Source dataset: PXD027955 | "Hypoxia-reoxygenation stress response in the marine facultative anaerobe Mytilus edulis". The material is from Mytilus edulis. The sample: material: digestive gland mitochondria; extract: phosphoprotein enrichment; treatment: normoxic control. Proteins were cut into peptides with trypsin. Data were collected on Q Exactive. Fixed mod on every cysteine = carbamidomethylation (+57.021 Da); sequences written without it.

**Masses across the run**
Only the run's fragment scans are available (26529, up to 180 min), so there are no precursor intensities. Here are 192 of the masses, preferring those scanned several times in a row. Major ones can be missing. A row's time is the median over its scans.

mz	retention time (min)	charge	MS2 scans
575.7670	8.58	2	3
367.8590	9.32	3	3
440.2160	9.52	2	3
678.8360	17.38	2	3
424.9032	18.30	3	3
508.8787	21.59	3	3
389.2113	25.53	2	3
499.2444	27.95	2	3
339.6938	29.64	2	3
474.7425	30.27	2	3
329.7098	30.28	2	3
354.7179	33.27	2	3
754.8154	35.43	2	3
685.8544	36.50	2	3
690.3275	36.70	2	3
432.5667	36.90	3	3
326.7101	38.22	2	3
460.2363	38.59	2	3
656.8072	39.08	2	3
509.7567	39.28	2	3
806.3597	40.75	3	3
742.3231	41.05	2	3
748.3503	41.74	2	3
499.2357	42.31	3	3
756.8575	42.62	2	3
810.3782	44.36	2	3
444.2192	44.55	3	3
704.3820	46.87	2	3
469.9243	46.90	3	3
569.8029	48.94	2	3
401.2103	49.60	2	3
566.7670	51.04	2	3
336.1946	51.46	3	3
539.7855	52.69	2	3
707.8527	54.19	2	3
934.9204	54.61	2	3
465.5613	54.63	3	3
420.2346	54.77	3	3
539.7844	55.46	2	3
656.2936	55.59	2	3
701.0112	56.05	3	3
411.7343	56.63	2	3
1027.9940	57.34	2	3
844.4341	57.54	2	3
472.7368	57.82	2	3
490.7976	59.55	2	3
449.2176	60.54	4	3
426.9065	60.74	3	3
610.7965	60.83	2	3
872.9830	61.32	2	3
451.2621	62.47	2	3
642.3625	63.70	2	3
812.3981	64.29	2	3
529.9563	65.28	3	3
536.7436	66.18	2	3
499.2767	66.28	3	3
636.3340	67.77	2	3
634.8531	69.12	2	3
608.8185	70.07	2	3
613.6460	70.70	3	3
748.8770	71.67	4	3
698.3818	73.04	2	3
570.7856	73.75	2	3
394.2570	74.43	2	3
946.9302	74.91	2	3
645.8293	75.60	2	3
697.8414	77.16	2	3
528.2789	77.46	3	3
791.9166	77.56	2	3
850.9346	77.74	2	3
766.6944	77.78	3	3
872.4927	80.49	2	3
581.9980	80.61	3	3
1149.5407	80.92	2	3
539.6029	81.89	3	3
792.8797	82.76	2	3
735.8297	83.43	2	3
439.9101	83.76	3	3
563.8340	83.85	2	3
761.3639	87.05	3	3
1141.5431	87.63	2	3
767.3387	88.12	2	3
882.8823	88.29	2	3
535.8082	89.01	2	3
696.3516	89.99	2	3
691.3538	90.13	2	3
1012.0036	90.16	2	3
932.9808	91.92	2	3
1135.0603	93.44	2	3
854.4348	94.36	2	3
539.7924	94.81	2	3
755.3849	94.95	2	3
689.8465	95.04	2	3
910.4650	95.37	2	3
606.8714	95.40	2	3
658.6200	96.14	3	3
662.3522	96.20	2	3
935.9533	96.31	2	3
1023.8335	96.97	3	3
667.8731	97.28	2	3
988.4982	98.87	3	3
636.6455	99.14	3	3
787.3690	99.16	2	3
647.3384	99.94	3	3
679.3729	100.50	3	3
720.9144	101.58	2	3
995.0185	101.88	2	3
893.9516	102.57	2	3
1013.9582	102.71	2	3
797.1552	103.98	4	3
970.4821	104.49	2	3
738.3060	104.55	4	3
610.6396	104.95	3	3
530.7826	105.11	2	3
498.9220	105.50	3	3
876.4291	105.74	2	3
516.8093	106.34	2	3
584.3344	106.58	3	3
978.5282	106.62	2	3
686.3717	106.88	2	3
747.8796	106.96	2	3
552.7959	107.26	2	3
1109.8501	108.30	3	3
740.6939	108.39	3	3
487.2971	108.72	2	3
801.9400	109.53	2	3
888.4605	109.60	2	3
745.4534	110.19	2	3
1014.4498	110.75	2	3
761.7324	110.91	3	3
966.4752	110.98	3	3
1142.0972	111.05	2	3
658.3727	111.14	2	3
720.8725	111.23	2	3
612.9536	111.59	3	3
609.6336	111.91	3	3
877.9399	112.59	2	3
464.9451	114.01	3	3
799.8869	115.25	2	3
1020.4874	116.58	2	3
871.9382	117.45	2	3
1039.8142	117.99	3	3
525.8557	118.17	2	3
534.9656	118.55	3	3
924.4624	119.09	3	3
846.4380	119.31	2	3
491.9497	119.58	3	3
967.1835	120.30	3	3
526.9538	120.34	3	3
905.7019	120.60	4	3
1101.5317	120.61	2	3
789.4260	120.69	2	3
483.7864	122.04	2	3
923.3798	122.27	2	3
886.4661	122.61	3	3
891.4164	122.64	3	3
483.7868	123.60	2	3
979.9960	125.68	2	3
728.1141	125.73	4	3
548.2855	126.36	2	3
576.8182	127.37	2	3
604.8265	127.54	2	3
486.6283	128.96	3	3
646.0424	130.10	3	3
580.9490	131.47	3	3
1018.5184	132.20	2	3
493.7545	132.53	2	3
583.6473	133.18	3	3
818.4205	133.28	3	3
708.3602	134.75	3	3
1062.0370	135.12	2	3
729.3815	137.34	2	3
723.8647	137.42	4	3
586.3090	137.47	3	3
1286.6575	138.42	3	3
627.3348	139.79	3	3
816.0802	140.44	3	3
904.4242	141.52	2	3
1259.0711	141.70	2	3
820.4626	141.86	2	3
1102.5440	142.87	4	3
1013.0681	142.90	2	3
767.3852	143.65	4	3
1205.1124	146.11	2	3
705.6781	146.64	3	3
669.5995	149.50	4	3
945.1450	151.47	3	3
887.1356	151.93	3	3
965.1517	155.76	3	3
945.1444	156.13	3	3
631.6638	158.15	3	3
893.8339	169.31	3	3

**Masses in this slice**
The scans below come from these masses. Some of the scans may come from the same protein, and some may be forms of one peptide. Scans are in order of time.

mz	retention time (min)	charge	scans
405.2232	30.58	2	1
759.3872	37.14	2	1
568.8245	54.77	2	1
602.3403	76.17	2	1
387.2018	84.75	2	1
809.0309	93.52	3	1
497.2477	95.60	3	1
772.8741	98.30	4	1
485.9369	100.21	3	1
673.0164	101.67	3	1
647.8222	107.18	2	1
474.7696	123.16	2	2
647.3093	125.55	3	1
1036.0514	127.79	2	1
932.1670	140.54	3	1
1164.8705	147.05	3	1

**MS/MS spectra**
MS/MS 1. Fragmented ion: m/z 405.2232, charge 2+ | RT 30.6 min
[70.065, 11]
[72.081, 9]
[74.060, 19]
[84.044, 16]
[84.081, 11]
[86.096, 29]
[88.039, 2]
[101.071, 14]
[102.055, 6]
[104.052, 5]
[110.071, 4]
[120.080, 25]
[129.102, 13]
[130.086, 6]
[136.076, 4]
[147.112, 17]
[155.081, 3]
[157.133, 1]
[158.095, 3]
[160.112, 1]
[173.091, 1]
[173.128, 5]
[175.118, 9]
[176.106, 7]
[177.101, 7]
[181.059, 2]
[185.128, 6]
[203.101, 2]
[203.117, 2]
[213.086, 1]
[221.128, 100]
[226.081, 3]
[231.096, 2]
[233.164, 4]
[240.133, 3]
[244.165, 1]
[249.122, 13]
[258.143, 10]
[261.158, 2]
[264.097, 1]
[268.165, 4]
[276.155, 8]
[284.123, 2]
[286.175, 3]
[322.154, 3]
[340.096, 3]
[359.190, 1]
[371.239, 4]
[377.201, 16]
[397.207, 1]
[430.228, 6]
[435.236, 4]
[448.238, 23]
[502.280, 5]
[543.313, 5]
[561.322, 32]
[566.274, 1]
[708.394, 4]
Peptide call: TFIATEK (99%)
Source protein: phosphoenolpyruvate carboxykinase (GTP) (MEDL_62346, A0A8S3VAP4)
Marked peaks: 147.112 y1, 276.155 y2, 377.201 y3, 448.238 y4, 561.322 y5, 708.394 y6, 249.122 b2, 129.102 y1-H2O, 130.086 y1-NH3, 258.143 y2-H2O, 359.190 y3-H2O, 430.228 y4-H2O, 543.313 y5-H2O, 74.060 a1, 221.128 a2, 155.081 AT-H2O internal, 157.133 IA-CO internal, 173.091 AT internal, 185.128 IA internal, 203.101 TE-CO internal, 213.086 TE-H2O internal, 231.096 TE internal, 233.164 FI-CO internal, 261.158 FI internal, 268.165 IAT-H2O internal, 286.175 IAT internal, 84.044 imm E-H2O, 84.081 imm K-NH3, 86.096 imm L/I, 102.055 imm E, 120.080 imm F

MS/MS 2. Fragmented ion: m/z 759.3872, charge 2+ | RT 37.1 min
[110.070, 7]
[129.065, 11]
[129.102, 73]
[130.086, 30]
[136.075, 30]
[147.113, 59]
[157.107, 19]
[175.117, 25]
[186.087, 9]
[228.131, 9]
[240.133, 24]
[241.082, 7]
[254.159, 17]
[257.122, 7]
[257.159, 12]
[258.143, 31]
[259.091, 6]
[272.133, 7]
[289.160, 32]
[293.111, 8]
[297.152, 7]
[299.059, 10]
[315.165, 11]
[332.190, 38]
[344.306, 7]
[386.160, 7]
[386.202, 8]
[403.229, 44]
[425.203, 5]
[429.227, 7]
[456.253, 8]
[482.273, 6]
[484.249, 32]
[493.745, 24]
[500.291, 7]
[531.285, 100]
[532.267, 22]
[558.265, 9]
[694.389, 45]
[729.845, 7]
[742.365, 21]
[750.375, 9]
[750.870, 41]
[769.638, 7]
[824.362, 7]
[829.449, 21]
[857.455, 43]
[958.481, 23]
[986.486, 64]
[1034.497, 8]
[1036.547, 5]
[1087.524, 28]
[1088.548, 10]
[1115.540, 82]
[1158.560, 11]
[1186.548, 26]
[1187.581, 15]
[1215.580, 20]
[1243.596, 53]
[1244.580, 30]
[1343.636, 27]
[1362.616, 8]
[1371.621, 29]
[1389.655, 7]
Peptide call: RPTEPLYEEAGQK (99%)
Source protein: IRS-type PTB domain-containing protein (MEDL_20994, A0A8S3RFC9)
Marked peaks: 147.113 y1, 332.190 y3, 403.229 y4, 532.267 y5, 824.362 y7, 1034.497 y9, 254.159 b2, 484.249 b4, 694.389 b6, 857.455 b7, 429.227 b7^2+, 986.486 b8, 493.745 b8^2+, 1115.540 b9, 558.265 b9^2+, 1186.548 b10, 1243.596 b11, 1371.621 b12, 129.102 y1-H2O, 130.086 y1-NH3, 257.159 y2-H2O, 258.143 y2-NH3, 315.165 y3-NH3, 386.202 y4-NH3, 1343.636 y12-H2O, 456.253 a4, 829.449 a7, 750.375 prec-H2O^2+, 750.870 prec-NH3^2+, 129.065 AG internal, 186.087 GQ internal, 241.082 EE-H2O internal, 257.122 AGQ internal, 259.091 EE internal, 293.111 YE internal, 425.203 PTEP internal, 136.075 imm Y

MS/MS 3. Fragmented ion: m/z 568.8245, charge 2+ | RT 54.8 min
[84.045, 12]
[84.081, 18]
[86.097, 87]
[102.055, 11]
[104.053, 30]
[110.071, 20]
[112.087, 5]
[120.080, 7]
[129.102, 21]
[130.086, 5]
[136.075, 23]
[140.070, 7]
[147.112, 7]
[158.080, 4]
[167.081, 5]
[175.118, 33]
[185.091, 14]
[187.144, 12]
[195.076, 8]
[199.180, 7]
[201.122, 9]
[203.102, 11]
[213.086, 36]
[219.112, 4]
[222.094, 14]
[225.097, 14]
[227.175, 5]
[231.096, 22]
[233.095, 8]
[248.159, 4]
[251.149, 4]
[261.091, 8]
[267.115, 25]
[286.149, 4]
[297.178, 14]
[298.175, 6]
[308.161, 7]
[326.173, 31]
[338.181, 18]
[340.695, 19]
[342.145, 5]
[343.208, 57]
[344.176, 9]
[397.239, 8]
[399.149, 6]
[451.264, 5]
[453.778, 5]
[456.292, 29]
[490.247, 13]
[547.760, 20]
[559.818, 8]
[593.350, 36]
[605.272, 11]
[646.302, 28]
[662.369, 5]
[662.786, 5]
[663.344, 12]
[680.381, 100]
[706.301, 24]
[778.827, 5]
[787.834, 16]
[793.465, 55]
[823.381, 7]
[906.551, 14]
Peptide call: ETIISHIPAR (99%)
Source protein: phosphoenolpyruvate carboxykinase (GTP) (MEDL_62346, A0A8S3VAP4)
Marked peaks: 175.118 y1, 343.208 y3, 456.292 y4, 593.350 y5, 297.178 y5^2+, 680.381 y6, 340.695 y6^2+, 793.465 y7, 397.239 y7^2+, 906.551 y8, 453.778 y8^2+, 231.096 b2, 662.369 y6-H2O, 213.086 b2-H2O, 326.173 b3-H2O, 663.344 b6-H2O, 102.055 a1, 203.102 a2, 559.818 prec-H2O^2+, 199.180 II-CO internal, 201.122 IS internal, 225.097 SH internal, 227.175 II internal, 251.149 HI internal, 338.181 ISH internal, 451.264 IISH internal, 84.045 imm E-H2O, 86.097 imm L/I, 110.071 imm H, 112.087 imm R-NH3

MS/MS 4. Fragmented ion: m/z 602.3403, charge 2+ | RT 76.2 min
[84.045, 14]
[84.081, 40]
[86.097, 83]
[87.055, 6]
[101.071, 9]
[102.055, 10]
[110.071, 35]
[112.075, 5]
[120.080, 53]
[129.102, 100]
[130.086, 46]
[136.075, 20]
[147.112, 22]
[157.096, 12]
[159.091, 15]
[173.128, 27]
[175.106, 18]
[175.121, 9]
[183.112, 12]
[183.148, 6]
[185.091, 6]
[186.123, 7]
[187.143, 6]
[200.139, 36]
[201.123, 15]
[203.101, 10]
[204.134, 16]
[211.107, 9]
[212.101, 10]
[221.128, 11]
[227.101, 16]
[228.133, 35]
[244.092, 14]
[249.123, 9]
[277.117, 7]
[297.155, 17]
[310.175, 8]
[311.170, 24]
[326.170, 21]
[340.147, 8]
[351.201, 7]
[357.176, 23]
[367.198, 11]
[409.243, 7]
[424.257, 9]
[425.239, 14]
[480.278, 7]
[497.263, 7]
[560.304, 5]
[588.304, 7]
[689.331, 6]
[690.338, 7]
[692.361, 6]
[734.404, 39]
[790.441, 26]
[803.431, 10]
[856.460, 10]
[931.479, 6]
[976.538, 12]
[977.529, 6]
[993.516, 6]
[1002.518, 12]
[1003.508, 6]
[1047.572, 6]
Peptide call: LNEIPEVVYK (90%)
Source protein: Leucine-rich repeat protein soc-2 homolog (MEDL_48890, A0A8S3U0Z1)
Marked peaks: 147.112 y1, 310.175 y2, 409.243 y3, 734.404 y6, 976.538 y8, 228.133 b2, 357.176 b3, 129.102 y1-H2O, 130.086 y1-NH3, 211.107 b2-NH3, 340.147 b3-NH3, 200.139 a2, 326.170 PEV internal, 425.239 PEVV internal, 588.304 PEVVY internal, 84.045 imm E-H2O, 84.081 imm K-NH3, 86.097 imm L/I, 87.055 imm N, 102.055 imm E, 136.075 imm Y

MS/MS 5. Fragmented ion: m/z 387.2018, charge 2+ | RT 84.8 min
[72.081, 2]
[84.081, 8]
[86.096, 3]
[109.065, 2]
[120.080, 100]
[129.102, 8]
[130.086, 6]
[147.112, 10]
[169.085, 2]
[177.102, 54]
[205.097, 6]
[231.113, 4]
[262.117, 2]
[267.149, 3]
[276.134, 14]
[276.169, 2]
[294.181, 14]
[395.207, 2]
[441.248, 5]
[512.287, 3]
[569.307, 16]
Peptide call: GFGAFFK (99%)
Source protein: IRS-type PTB domain-containing protein (MEDL_20994, A0A8S3RFC9)
Marked peaks: 147.112 y1, 294.181 y2, 441.248 y3, 512.287 y4, 569.307 y5, 205.097 b2, 262.117 b3, 129.102 y1-H2O, 130.086 y1-NH3, 276.169 y2-H2O, 177.102 a2, 276.134 FGA internal, 84.081 imm K-NH3, 120.080 imm F

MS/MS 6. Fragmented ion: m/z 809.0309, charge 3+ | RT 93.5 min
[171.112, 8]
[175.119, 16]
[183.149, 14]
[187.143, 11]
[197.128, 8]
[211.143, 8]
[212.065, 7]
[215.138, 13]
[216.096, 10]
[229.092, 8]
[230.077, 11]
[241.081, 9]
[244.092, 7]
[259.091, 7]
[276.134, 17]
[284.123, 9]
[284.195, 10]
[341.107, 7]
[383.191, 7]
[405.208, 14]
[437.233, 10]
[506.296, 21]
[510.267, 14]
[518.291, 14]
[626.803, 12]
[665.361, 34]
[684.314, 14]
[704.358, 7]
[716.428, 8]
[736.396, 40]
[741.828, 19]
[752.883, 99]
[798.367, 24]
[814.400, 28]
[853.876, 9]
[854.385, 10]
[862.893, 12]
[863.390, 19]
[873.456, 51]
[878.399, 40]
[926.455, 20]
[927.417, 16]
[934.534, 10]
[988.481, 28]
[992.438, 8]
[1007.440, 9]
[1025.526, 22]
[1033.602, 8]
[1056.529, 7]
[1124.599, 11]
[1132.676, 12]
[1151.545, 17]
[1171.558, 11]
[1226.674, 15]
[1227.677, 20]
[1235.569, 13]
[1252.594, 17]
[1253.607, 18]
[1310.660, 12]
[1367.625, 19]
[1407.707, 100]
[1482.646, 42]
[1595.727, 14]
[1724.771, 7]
Peptide call: ITNNEEEIDDTYDHAFLTER (99%)
Source protein: IRS-type PTB domain-containing protein (MEDL_20994, A0A8S3RFC9)
Marked peaks: 175.119 y1, 405.208 y3, 518.291 y4, 665.361 y5, 736.396 y6, 873.456 y7, 437.233 y7^2+, 988.481 y8, 1151.545 y9, 1252.594 y10, 626.803 y10^2+, 1367.625 y11, 684.314 y11^2+, 1482.646 y12, 741.828 y12^2+, 1595.727 y13, 798.367 y13^2+, 1724.771 y14, 862.893 y14^2+, 927.417 y15^2+, 215.138 b2, 1235.569 y10-NH3, 853.876 y14-H2O^2+, 854.385 y14-NH3^2+, 197.128 b2-H2O, 187.143 a2, 216.096 TN internal, 229.092 NN internal, 241.081 EE-H2O internal, 244.092 NE internal, 259.091 EE internal, 863.390 y14^2+ iso1, 1253.607 y10 iso1

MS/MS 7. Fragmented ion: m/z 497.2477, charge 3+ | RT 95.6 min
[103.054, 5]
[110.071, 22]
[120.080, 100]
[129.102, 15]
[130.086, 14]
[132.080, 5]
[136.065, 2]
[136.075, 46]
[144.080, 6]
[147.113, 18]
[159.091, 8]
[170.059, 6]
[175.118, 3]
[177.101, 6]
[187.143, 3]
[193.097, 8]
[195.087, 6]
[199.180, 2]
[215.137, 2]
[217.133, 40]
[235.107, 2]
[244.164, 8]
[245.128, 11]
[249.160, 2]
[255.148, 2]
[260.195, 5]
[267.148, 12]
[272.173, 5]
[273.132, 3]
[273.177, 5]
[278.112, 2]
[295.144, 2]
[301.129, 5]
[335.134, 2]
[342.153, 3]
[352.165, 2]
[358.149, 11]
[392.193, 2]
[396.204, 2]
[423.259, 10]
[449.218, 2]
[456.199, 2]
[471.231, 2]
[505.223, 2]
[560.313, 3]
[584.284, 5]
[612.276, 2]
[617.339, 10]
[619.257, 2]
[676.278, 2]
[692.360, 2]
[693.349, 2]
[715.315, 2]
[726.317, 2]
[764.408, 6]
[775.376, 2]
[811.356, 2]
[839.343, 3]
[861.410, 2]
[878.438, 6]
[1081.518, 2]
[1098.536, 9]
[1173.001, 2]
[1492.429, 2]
Peptide call: PFFGYNFGHYLK (99%)
Source protein: phosphoenolpyruvate carboxykinase (GTP) (MEDL_62346, A0A8S3VAP4)
Marked peaks: 147.113 y1, 260.195 y2, 423.259 y3, 560.313 y4, 617.339 y5, 764.408 y6, 878.438 y7, 1098.536 y9, 245.128 b2, 392.193 b3, 449.218 b4, 612.276 b5, 726.317 b6, 129.102 y1-H2O, 130.086 y1-NH3, 1081.518 y9-NH3, 217.133 a2, 584.284 a5, 195.087 GH internal, 267.148 FF-CO internal, 273.132 HY-CO internal, 278.112 YN internal, 295.144 FF internal, 301.129 HY internal, 335.134 GYN internal, 342.153 FGH internal, 352.165 FFG internal, 358.149 GHY internal, 456.199 NFGH internal, 471.231 GHYL internal, 110.071 imm H, 120.080 imm F, 136.075 imm Y

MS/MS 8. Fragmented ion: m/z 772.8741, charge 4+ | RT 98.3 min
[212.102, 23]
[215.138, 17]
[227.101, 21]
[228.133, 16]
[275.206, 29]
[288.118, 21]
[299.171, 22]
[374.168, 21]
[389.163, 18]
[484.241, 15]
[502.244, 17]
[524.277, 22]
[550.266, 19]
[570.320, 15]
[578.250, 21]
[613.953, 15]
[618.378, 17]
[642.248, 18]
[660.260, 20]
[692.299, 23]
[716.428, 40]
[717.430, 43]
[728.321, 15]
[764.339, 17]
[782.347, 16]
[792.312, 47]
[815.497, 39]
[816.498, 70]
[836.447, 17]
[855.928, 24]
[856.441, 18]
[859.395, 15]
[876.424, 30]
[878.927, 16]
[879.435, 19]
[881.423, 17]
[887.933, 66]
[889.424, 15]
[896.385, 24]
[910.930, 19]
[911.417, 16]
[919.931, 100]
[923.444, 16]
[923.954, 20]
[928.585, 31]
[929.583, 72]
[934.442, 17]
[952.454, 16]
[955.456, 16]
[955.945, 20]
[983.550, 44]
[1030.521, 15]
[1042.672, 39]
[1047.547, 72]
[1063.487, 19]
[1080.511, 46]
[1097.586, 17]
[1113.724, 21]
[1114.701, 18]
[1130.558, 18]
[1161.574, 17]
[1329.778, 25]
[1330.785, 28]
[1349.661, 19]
Peptide call: AINPEFGFFGVAPGTSM[+15.9949]STNPNAM[+15.9949]ETIKK (90%)
Source protein: phosphoenolpyruvate carboxykinase (GTP) (MEDL_62346, A0A8S3VAP4)
Marked peaks: 275.206 y2, 618.378 y5, 836.447 y7, 1047.547 y9, 524.277 y9^2+, 1161.574 y10, 1349.661 y12, 919.931 y17^2+, 955.456 y18^2+, 299.171 b3, 876.424 b8, 1080.511 b10, 983.550 y9-CH4SO, 1030.521 y9-NH3, 1097.586 y10-CH4SO, 887.933 y17-CH4SO^2+, 910.930 y17-H2O^2+, 911.417 y17-NH3^2+, 923.444 y18-CH4SO^2+, 859.395 b8-NH3, 1063.487 b10-NH3, 228.133 GVA internal, 374.168 PEF internal, 660.260 PNAM[+15.9949]ET internal

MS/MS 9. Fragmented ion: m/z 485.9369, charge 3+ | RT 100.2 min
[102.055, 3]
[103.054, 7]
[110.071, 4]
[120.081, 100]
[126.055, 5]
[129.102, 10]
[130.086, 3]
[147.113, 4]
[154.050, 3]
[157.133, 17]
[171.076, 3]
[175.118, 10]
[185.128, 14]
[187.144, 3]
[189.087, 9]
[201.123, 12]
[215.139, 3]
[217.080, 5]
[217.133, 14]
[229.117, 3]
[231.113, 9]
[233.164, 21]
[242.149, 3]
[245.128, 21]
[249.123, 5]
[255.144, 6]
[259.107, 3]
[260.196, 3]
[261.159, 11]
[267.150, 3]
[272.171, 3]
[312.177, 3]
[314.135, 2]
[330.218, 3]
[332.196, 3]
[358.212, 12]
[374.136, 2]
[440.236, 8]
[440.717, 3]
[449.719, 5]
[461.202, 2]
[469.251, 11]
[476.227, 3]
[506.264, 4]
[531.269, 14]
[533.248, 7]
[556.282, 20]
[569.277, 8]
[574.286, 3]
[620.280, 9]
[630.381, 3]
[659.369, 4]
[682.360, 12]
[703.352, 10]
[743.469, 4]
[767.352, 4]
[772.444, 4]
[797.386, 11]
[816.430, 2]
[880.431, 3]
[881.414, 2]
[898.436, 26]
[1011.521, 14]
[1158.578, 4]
Peptide call: IALFLTDLEQHR (99%)
Source protein: Anoctamin (MEDL_32755, A0A8S3SME7)
Marked peaks: 175.118 y1, 312.177 y2, 440.236 y3, 569.277 y4, 682.360 y5, 797.386 y6, 898.436 y7, 449.719 y7^2+, 1011.521 y8, 506.264 y8^2+, 1158.578 y9, 185.128 b2, 880.431 y7-H2O, 881.414 y7-NH3, 440.717 y7-H2O^2+, 157.133 a2, 187.144 LT-CO internal, 189.087 TD-CO internal, 201.123 DL-CO internal, 215.139 LT internal, 217.080 TD internal, 229.117 DL internal, 233.164 LF-CO internal, 261.159 LF internal, 332.196 ALF internal, 102.055 imm E, 110.071 imm H, 120.081 imm F

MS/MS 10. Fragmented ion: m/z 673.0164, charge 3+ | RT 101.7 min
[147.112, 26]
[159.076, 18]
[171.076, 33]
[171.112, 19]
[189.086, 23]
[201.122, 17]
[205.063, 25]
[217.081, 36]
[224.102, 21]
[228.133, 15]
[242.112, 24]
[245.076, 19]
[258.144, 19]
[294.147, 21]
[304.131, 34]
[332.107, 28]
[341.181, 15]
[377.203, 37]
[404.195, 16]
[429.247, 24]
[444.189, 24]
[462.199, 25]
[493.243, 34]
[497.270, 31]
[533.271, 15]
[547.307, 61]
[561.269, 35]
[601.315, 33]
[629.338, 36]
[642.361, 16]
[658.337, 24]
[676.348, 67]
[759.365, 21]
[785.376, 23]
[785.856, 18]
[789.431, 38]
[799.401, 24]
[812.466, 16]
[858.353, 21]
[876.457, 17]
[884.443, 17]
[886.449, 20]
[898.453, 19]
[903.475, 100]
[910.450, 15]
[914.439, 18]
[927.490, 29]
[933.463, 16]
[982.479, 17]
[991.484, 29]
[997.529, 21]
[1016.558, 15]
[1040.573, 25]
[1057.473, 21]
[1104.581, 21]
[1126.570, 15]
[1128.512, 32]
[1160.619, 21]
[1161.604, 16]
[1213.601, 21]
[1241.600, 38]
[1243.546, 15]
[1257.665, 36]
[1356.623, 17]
Peptide call: SAVGM[+15.9949]VPTPGSINLEGLTEK as its M+1 isotope (99%)
Source protein: phosphoenolpyruvate carboxykinase (GTP) (MEDL_62346, A0A8S3VAP4)
Marked peaks: 147.112 y1, 377.203 y3, 547.307 y5, 676.348 y6, 789.431 y7, 903.475 y8, 1016.558 y9, 1160.619 y11, 1257.665 y12, 629.338 y12^2+, 159.076 b2, 258.144 b3, 462.199 b5, 561.269 b6, 759.365 b8, 658.337 y6-H2O, 886.449 y8-NH3, 444.189 b5-H2O, 497.270 b6-CH4SO, 533.271 a6, 224.102 PGS-H2O internal, 228.133 AVG internal, 242.112 PGS internal, 304.131 VGM[+15.9949] internal

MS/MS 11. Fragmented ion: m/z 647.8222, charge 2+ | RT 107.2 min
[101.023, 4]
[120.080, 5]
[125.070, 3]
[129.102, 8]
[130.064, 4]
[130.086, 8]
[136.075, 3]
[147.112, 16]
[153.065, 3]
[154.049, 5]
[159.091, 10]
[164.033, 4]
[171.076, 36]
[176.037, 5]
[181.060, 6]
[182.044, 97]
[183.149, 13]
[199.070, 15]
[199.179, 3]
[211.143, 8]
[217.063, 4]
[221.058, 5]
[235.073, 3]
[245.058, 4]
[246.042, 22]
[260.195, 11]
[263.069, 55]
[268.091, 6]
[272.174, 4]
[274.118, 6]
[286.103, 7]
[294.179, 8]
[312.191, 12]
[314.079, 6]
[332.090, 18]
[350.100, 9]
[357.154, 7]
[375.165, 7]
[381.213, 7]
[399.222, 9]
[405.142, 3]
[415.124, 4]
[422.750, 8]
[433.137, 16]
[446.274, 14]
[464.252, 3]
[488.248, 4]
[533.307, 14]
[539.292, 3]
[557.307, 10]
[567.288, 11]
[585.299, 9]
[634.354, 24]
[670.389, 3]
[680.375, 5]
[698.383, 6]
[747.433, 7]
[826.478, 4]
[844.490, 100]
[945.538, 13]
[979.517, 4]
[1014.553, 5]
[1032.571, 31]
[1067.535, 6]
Peptide call: DM[+15.9949]STPITSWLK (99%)
Source protein: phosphoenolpyruvate carboxykinase (GTP) (MEDL_62346, A0A8S3VAP4)
Marked peaks: 147.112 y1, 260.195 y2, 446.274 y3, 533.307 y4, 634.354 y5, 747.433 y6, 844.490 y7, 422.750 y7^2+, 945.538 y8, 1032.571 y9, 263.069 b2, 350.100 b3, 129.102 y1-H2O, 130.086 y1-NH3, 826.478 y7-H2O, 1014.553 y9-H2O, 199.070 b2-CH4SO, 245.058 b2-H2O, 286.103 b3-CH4SO, 332.090 b3-H2O, 433.137 b4-H2O, 235.073 a2, 183.149 PI-CO internal, 211.143 PI internal, 274.118 SW internal, 294.179 TPI-H2O internal, 312.191 TPI internal, 357.154 TSW-H2O internal, 375.165 TSW internal, 399.222 STPI internal, 488.248 ITSW internal, 585.299 PITSW internal, 698.383 PITSWL internal, 159.091 imm W

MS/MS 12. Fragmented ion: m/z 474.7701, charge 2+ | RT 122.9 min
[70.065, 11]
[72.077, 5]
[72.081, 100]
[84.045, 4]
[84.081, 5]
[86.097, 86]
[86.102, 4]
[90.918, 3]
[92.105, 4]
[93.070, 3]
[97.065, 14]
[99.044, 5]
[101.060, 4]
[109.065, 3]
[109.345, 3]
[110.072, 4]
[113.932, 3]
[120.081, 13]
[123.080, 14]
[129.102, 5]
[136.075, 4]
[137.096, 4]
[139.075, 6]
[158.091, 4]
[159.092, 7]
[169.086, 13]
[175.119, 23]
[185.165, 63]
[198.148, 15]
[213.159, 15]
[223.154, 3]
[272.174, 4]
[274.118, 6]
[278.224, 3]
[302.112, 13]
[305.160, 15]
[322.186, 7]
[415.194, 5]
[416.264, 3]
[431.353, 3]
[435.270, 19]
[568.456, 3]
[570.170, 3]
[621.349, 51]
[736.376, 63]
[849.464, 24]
Peptide call: VLDWIFR (99%)
Source protein: phosphoenolpyruvate carboxykinase (GTP) (MEDL_62346, A0A8S3VAP4)
Marked peaks: 175.119 y1, 322.186 y2, 435.270 y3, 621.349 y4, 736.376 y5, 849.464 y6, 213.159 b2, 158.091 y1-NH3, 305.160 y2-NH3, 185.165 a2, 274.118 DW-CO internal, 302.112 DW internal, 415.194 LDW internal, 72.081 imm V, 86.097 imm L/I, 120.081 imm F, 159.092 imm W

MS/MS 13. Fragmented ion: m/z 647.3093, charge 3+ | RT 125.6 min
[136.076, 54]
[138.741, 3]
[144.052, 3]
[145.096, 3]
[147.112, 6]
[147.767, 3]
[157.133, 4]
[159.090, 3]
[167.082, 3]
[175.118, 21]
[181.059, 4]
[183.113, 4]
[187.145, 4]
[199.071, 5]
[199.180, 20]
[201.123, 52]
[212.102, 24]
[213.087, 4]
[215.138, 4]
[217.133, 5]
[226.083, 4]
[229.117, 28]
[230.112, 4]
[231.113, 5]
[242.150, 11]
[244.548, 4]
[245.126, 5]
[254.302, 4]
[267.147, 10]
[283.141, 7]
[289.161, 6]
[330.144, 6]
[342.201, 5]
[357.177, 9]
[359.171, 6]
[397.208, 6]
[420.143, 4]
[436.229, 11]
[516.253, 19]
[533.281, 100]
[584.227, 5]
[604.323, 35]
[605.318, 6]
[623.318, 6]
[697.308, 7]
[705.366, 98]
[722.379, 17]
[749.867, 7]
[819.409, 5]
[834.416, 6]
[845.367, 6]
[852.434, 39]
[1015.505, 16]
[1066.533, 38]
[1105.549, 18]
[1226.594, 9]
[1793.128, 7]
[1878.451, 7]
Peptide call: DIIQDEPNYFTAPFNR (99%)
Source protein: Anoctamin (MEDL_32755, A0A8S3SME7)
Marked peaks: 175.118 y1, 289.161 y2, 436.229 y3, 533.281 y4, 267.147 y4^2+, 604.323 y5, 705.366 y6, 852.434 y7, 1015.505 y8, 1226.594 y10, 229.117 b2, 342.201 b3, 516.253 y4-NH3, 834.416 y7-H2O, 697.308 b6-NH3, 201.123 a2, 212.102 PN internal, 217.133 PF-CO internal, 242.150 IQ internal, 245.126 PF internal, 357.177 IQD internal, 359.171 PFN internal, 136.076 imm Y

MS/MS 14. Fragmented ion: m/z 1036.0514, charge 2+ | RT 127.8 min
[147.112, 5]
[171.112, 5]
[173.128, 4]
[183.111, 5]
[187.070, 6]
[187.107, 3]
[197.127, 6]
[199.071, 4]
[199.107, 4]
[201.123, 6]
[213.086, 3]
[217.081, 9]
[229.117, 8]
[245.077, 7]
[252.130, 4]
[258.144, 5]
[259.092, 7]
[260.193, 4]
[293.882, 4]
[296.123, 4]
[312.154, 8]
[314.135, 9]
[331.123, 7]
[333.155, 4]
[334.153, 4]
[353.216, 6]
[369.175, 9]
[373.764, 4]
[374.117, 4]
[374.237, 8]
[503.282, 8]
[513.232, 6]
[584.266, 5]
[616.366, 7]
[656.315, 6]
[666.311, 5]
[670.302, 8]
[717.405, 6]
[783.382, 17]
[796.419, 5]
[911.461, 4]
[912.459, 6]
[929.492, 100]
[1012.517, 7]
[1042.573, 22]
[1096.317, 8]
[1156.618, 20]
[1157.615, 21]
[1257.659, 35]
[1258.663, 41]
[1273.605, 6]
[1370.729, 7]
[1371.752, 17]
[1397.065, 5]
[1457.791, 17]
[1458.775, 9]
Peptide call: LGLSENSLTNLPDTLENLK (99%)
Source protein: Leucine-rich repeat protein soc-2 homolog (MEDL_48890, A0A8S3U0Z1)
Marked peaks: 147.112 y1, 260.193 y2, 374.237 y3, 503.282 y4, 616.366 y5, 717.405 y6, 929.492 y8, 1042.573 y9, 1156.618 y10, 1257.659 y11, 1370.729 y12, 1457.791 y13, 171.112 b2, 912.459 y8-NH3, 353.216 b4-H2O, 796.419 b8-H2O, 173.128 LS-CO internal, 183.111 LS-H2O internal, 199.071 SE-H2O internal, 201.123 LS internal, 213.086 PD internal, 217.081 SE internal, 258.144 GLS internal, 296.123 PDT-H2O internal, 314.135 PDT internal, 331.123 SEN internal, 670.302 PDTLEN internal, 1157.615 y10 iso1, 1258.663 y11 iso1

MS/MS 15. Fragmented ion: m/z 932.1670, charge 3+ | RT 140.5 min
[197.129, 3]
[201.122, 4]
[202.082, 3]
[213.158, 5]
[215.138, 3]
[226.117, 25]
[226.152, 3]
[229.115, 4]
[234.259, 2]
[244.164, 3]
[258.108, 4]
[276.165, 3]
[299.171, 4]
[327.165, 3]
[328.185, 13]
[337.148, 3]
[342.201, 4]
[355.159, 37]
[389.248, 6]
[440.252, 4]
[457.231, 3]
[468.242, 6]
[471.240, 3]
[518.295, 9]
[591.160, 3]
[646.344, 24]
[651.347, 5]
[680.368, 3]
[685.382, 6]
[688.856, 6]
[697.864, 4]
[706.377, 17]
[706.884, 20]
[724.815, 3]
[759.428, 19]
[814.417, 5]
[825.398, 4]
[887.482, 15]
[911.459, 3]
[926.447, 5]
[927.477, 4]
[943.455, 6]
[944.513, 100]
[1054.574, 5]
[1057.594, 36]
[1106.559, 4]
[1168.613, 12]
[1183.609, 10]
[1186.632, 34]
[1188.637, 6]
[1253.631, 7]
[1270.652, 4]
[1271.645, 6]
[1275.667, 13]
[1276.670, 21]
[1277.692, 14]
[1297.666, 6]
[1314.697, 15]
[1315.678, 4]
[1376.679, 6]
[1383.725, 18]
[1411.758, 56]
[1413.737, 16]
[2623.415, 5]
Peptide call: VLDLEENKLESLPQEIGQLQELTR (99%)
Source protein: Leucine-rich repeat protein soc-2 homolog (MEDL_48890, A0A8S3U0Z1)
Marked peaks: 276.165 y2, 389.248 y3, 518.295 y4, 646.344 y5, 759.428 y6, 887.482 y7, 944.513 y8, 1057.594 y9, 1186.632 y10, 1314.697 y11, 1411.758 y12, 706.377 y12^2+, 213.158 b2, 328.185 b3, 471.240 b8^2+, 1054.574 b9, 1183.609 b10, 1270.652 b11, 1383.725 b12, 927.477 y8-NH3, 1168.613 y10-H2O, 1297.666 y11-NH3, 697.864 y12-NH3^2+, 1253.631 b11-NH3, 197.129 LT-H2O internal, 201.122 SL internal, 215.138 LT internal, 226.117 PQ internal, 229.115 LD internal, 258.108 QE internal, 299.171 IGQ internal, 337.148 PQE-H2O internal, 342.201 LDL internal, 355.159 PQE internal, 468.242 LPQE internal, 706.884 y12^2+ iso1, 1271.645 b11 iso1

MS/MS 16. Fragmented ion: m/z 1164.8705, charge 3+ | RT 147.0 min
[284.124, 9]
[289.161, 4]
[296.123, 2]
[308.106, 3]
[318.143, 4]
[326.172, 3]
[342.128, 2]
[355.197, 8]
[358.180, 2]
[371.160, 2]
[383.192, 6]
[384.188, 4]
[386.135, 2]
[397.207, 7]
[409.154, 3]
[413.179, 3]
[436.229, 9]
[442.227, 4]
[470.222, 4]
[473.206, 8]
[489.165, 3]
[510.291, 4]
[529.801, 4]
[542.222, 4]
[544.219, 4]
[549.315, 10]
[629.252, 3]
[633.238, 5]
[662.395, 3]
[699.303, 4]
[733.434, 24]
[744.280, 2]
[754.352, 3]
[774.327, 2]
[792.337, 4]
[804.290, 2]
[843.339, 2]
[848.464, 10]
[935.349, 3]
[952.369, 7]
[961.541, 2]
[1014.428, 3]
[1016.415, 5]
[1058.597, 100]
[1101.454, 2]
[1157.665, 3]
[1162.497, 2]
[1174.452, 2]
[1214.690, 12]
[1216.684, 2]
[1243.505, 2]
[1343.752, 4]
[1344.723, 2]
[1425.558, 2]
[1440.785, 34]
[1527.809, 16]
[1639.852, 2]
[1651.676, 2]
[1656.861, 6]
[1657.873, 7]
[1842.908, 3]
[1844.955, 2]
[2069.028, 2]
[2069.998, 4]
Peptide call: FCTPASQCPIM[+15.9949]DPEWESPEGVPIDAIIFGGR (99%)
Source protein: phosphoenolpyruvate carboxykinase (GTP) (MEDL_62346, A0A8S3VAP4)
Marked peaks: 289.161 y3, 436.229 y4, 549.315 y5, 662.395 y6, 733.434 y7, 848.464 y8, 961.541 y9, 1058.597 y10, 529.801 y10^2+, 1157.665 y11, 1214.690 y12, 1440.785 y14, 1527.809 y15, 1656.861 y16, 1842.908 y17, 2069.028 y19, 308.106 b2, 409.154 b3, 792.337 b7, 952.369 b8, 1162.497 b10, 1639.852 y16-NH3, 774.327 b7-H2O, 935.349 b8-NH3, 284.124 PEG internal, 326.172 PID internal, 342.128 DPE internal, 358.180 PIM[+15.9949] internal, 383.192 PEGV internal, 384.188 PASQ internal, 397.207 PIDA internal, 413.179 PEW internal, 473.206 PIM[+15.9949]D internal, 489.165 M[+15.9949]DPE internal, 510.291 PIDAI internal, 542.222 PEWE internal, 544.219 PASQC internal, 629.252 PEWES internal, 699.303 PIM[+15.9949]DPE internal, 1657.873 y16 iso1

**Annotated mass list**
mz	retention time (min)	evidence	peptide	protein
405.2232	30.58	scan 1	TFIATEK	phosphoenolpyruvate carboxykinase (GTP) (A0A8S3VAP4)
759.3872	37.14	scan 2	RPTEPLYEEAGQK	IRS-type PTB domain-containing protein (A0A8S3RFC9)
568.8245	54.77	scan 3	ETIISHIPAR	phosphoenolpyruvate carboxykinase (GTP) (A0A8S3VAP4)
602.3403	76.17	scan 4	LNEIPEVVYK	Leucine-rich repeat protein soc-2 homolog (A0A8S3U0Z1)
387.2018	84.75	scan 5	GFGAFFK	IRS-type PTB domain-containing protein (A0A8S3RFC9)
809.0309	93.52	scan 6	ITNNEEEIDDTYDHAFLTER	IRS-type PTB domain-containing protein (A0A8S3RFC9)
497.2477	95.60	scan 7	PFFGYNFGHYLK	phosphoenolpyruvate carboxykinase (GTP) (A0A8S3VAP4)
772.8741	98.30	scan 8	AINPEFGFFGVAPGTSM[+15.9949]STNPNAM[+15.9949]ETIKK	phosphoenolpyruvate carboxykinase (GTP) (A0A8S3VAP4)
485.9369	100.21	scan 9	IALFLTDLEQHR	Anoctamin (A0A8S3SME7)
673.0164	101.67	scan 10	SAVGM[+15.9949]VPTPGSINLEGLTEK as its M+1 isotope	phosphoenolpyruvate carboxykinase (GTP) (A0A8S3VAP4)
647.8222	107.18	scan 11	DM[+15.9949]STPITSWLK	phosphoenolpyruvate carboxykinase (GTP) (A0A8S3VAP4)
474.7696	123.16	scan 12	VLDWIFR	phosphoenolpyruvate carboxykinase (GTP) (A0A8S3VAP4)
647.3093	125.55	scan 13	DIIQDEPNYFTAPFNR	Anoctamin (A0A8S3SME7)
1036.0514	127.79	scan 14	LGLSENSLTNLPDTLENLK	Leucine-rich repeat protein soc-2 homolog (A0A8S3U0Z1)
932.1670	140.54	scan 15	VLDLEENKLESLPQEIGQLQELTR	Leucine-rich repeat protein soc-2 homolog (A0A8S3U0Z1)
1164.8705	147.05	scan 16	FCTPASQCPIM[+15.9949]DPEWESPEGVPIDAIIFGGR	phosphoenolpyruvate carboxykinase (GTP) (A0A8S3VAP4)

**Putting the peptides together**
- Scans 1, 3, 7, 8, 10, 11, 12 and 16: 8 peptides of phosphoenolpyruvate carboxykinase (GTP) (MEDL_62346, A0A8S3VAP4). These scans cover residues 125-131, 250-259, 359-387, 412-422, 441-471, 519-530, 571-577 and 588-607 of its 659 residues.
- Scans 2, 5 and 6: 3 peptides of IRS-type PTB domain-containing protein (MEDL_20994, A0A8S3RFC9). These scans cover residues 265-271, 310-322 and 390-409 of its 475 residues.
- Scans 4, 14 and 15: 3 peptides of Leucine-rich repeat protein soc-2 homolog (MEDL_48890, A0A8S3U0Z1). These scans cover residues 191-209, 221-230 and 492-515 of its 622 residues.
- Scans 9 and 13: 2 peptides of Anoctamin (MEDL_32755, A0A8S3SME7). These scans cover residues 237-252 and 531-542 of its 892 residues.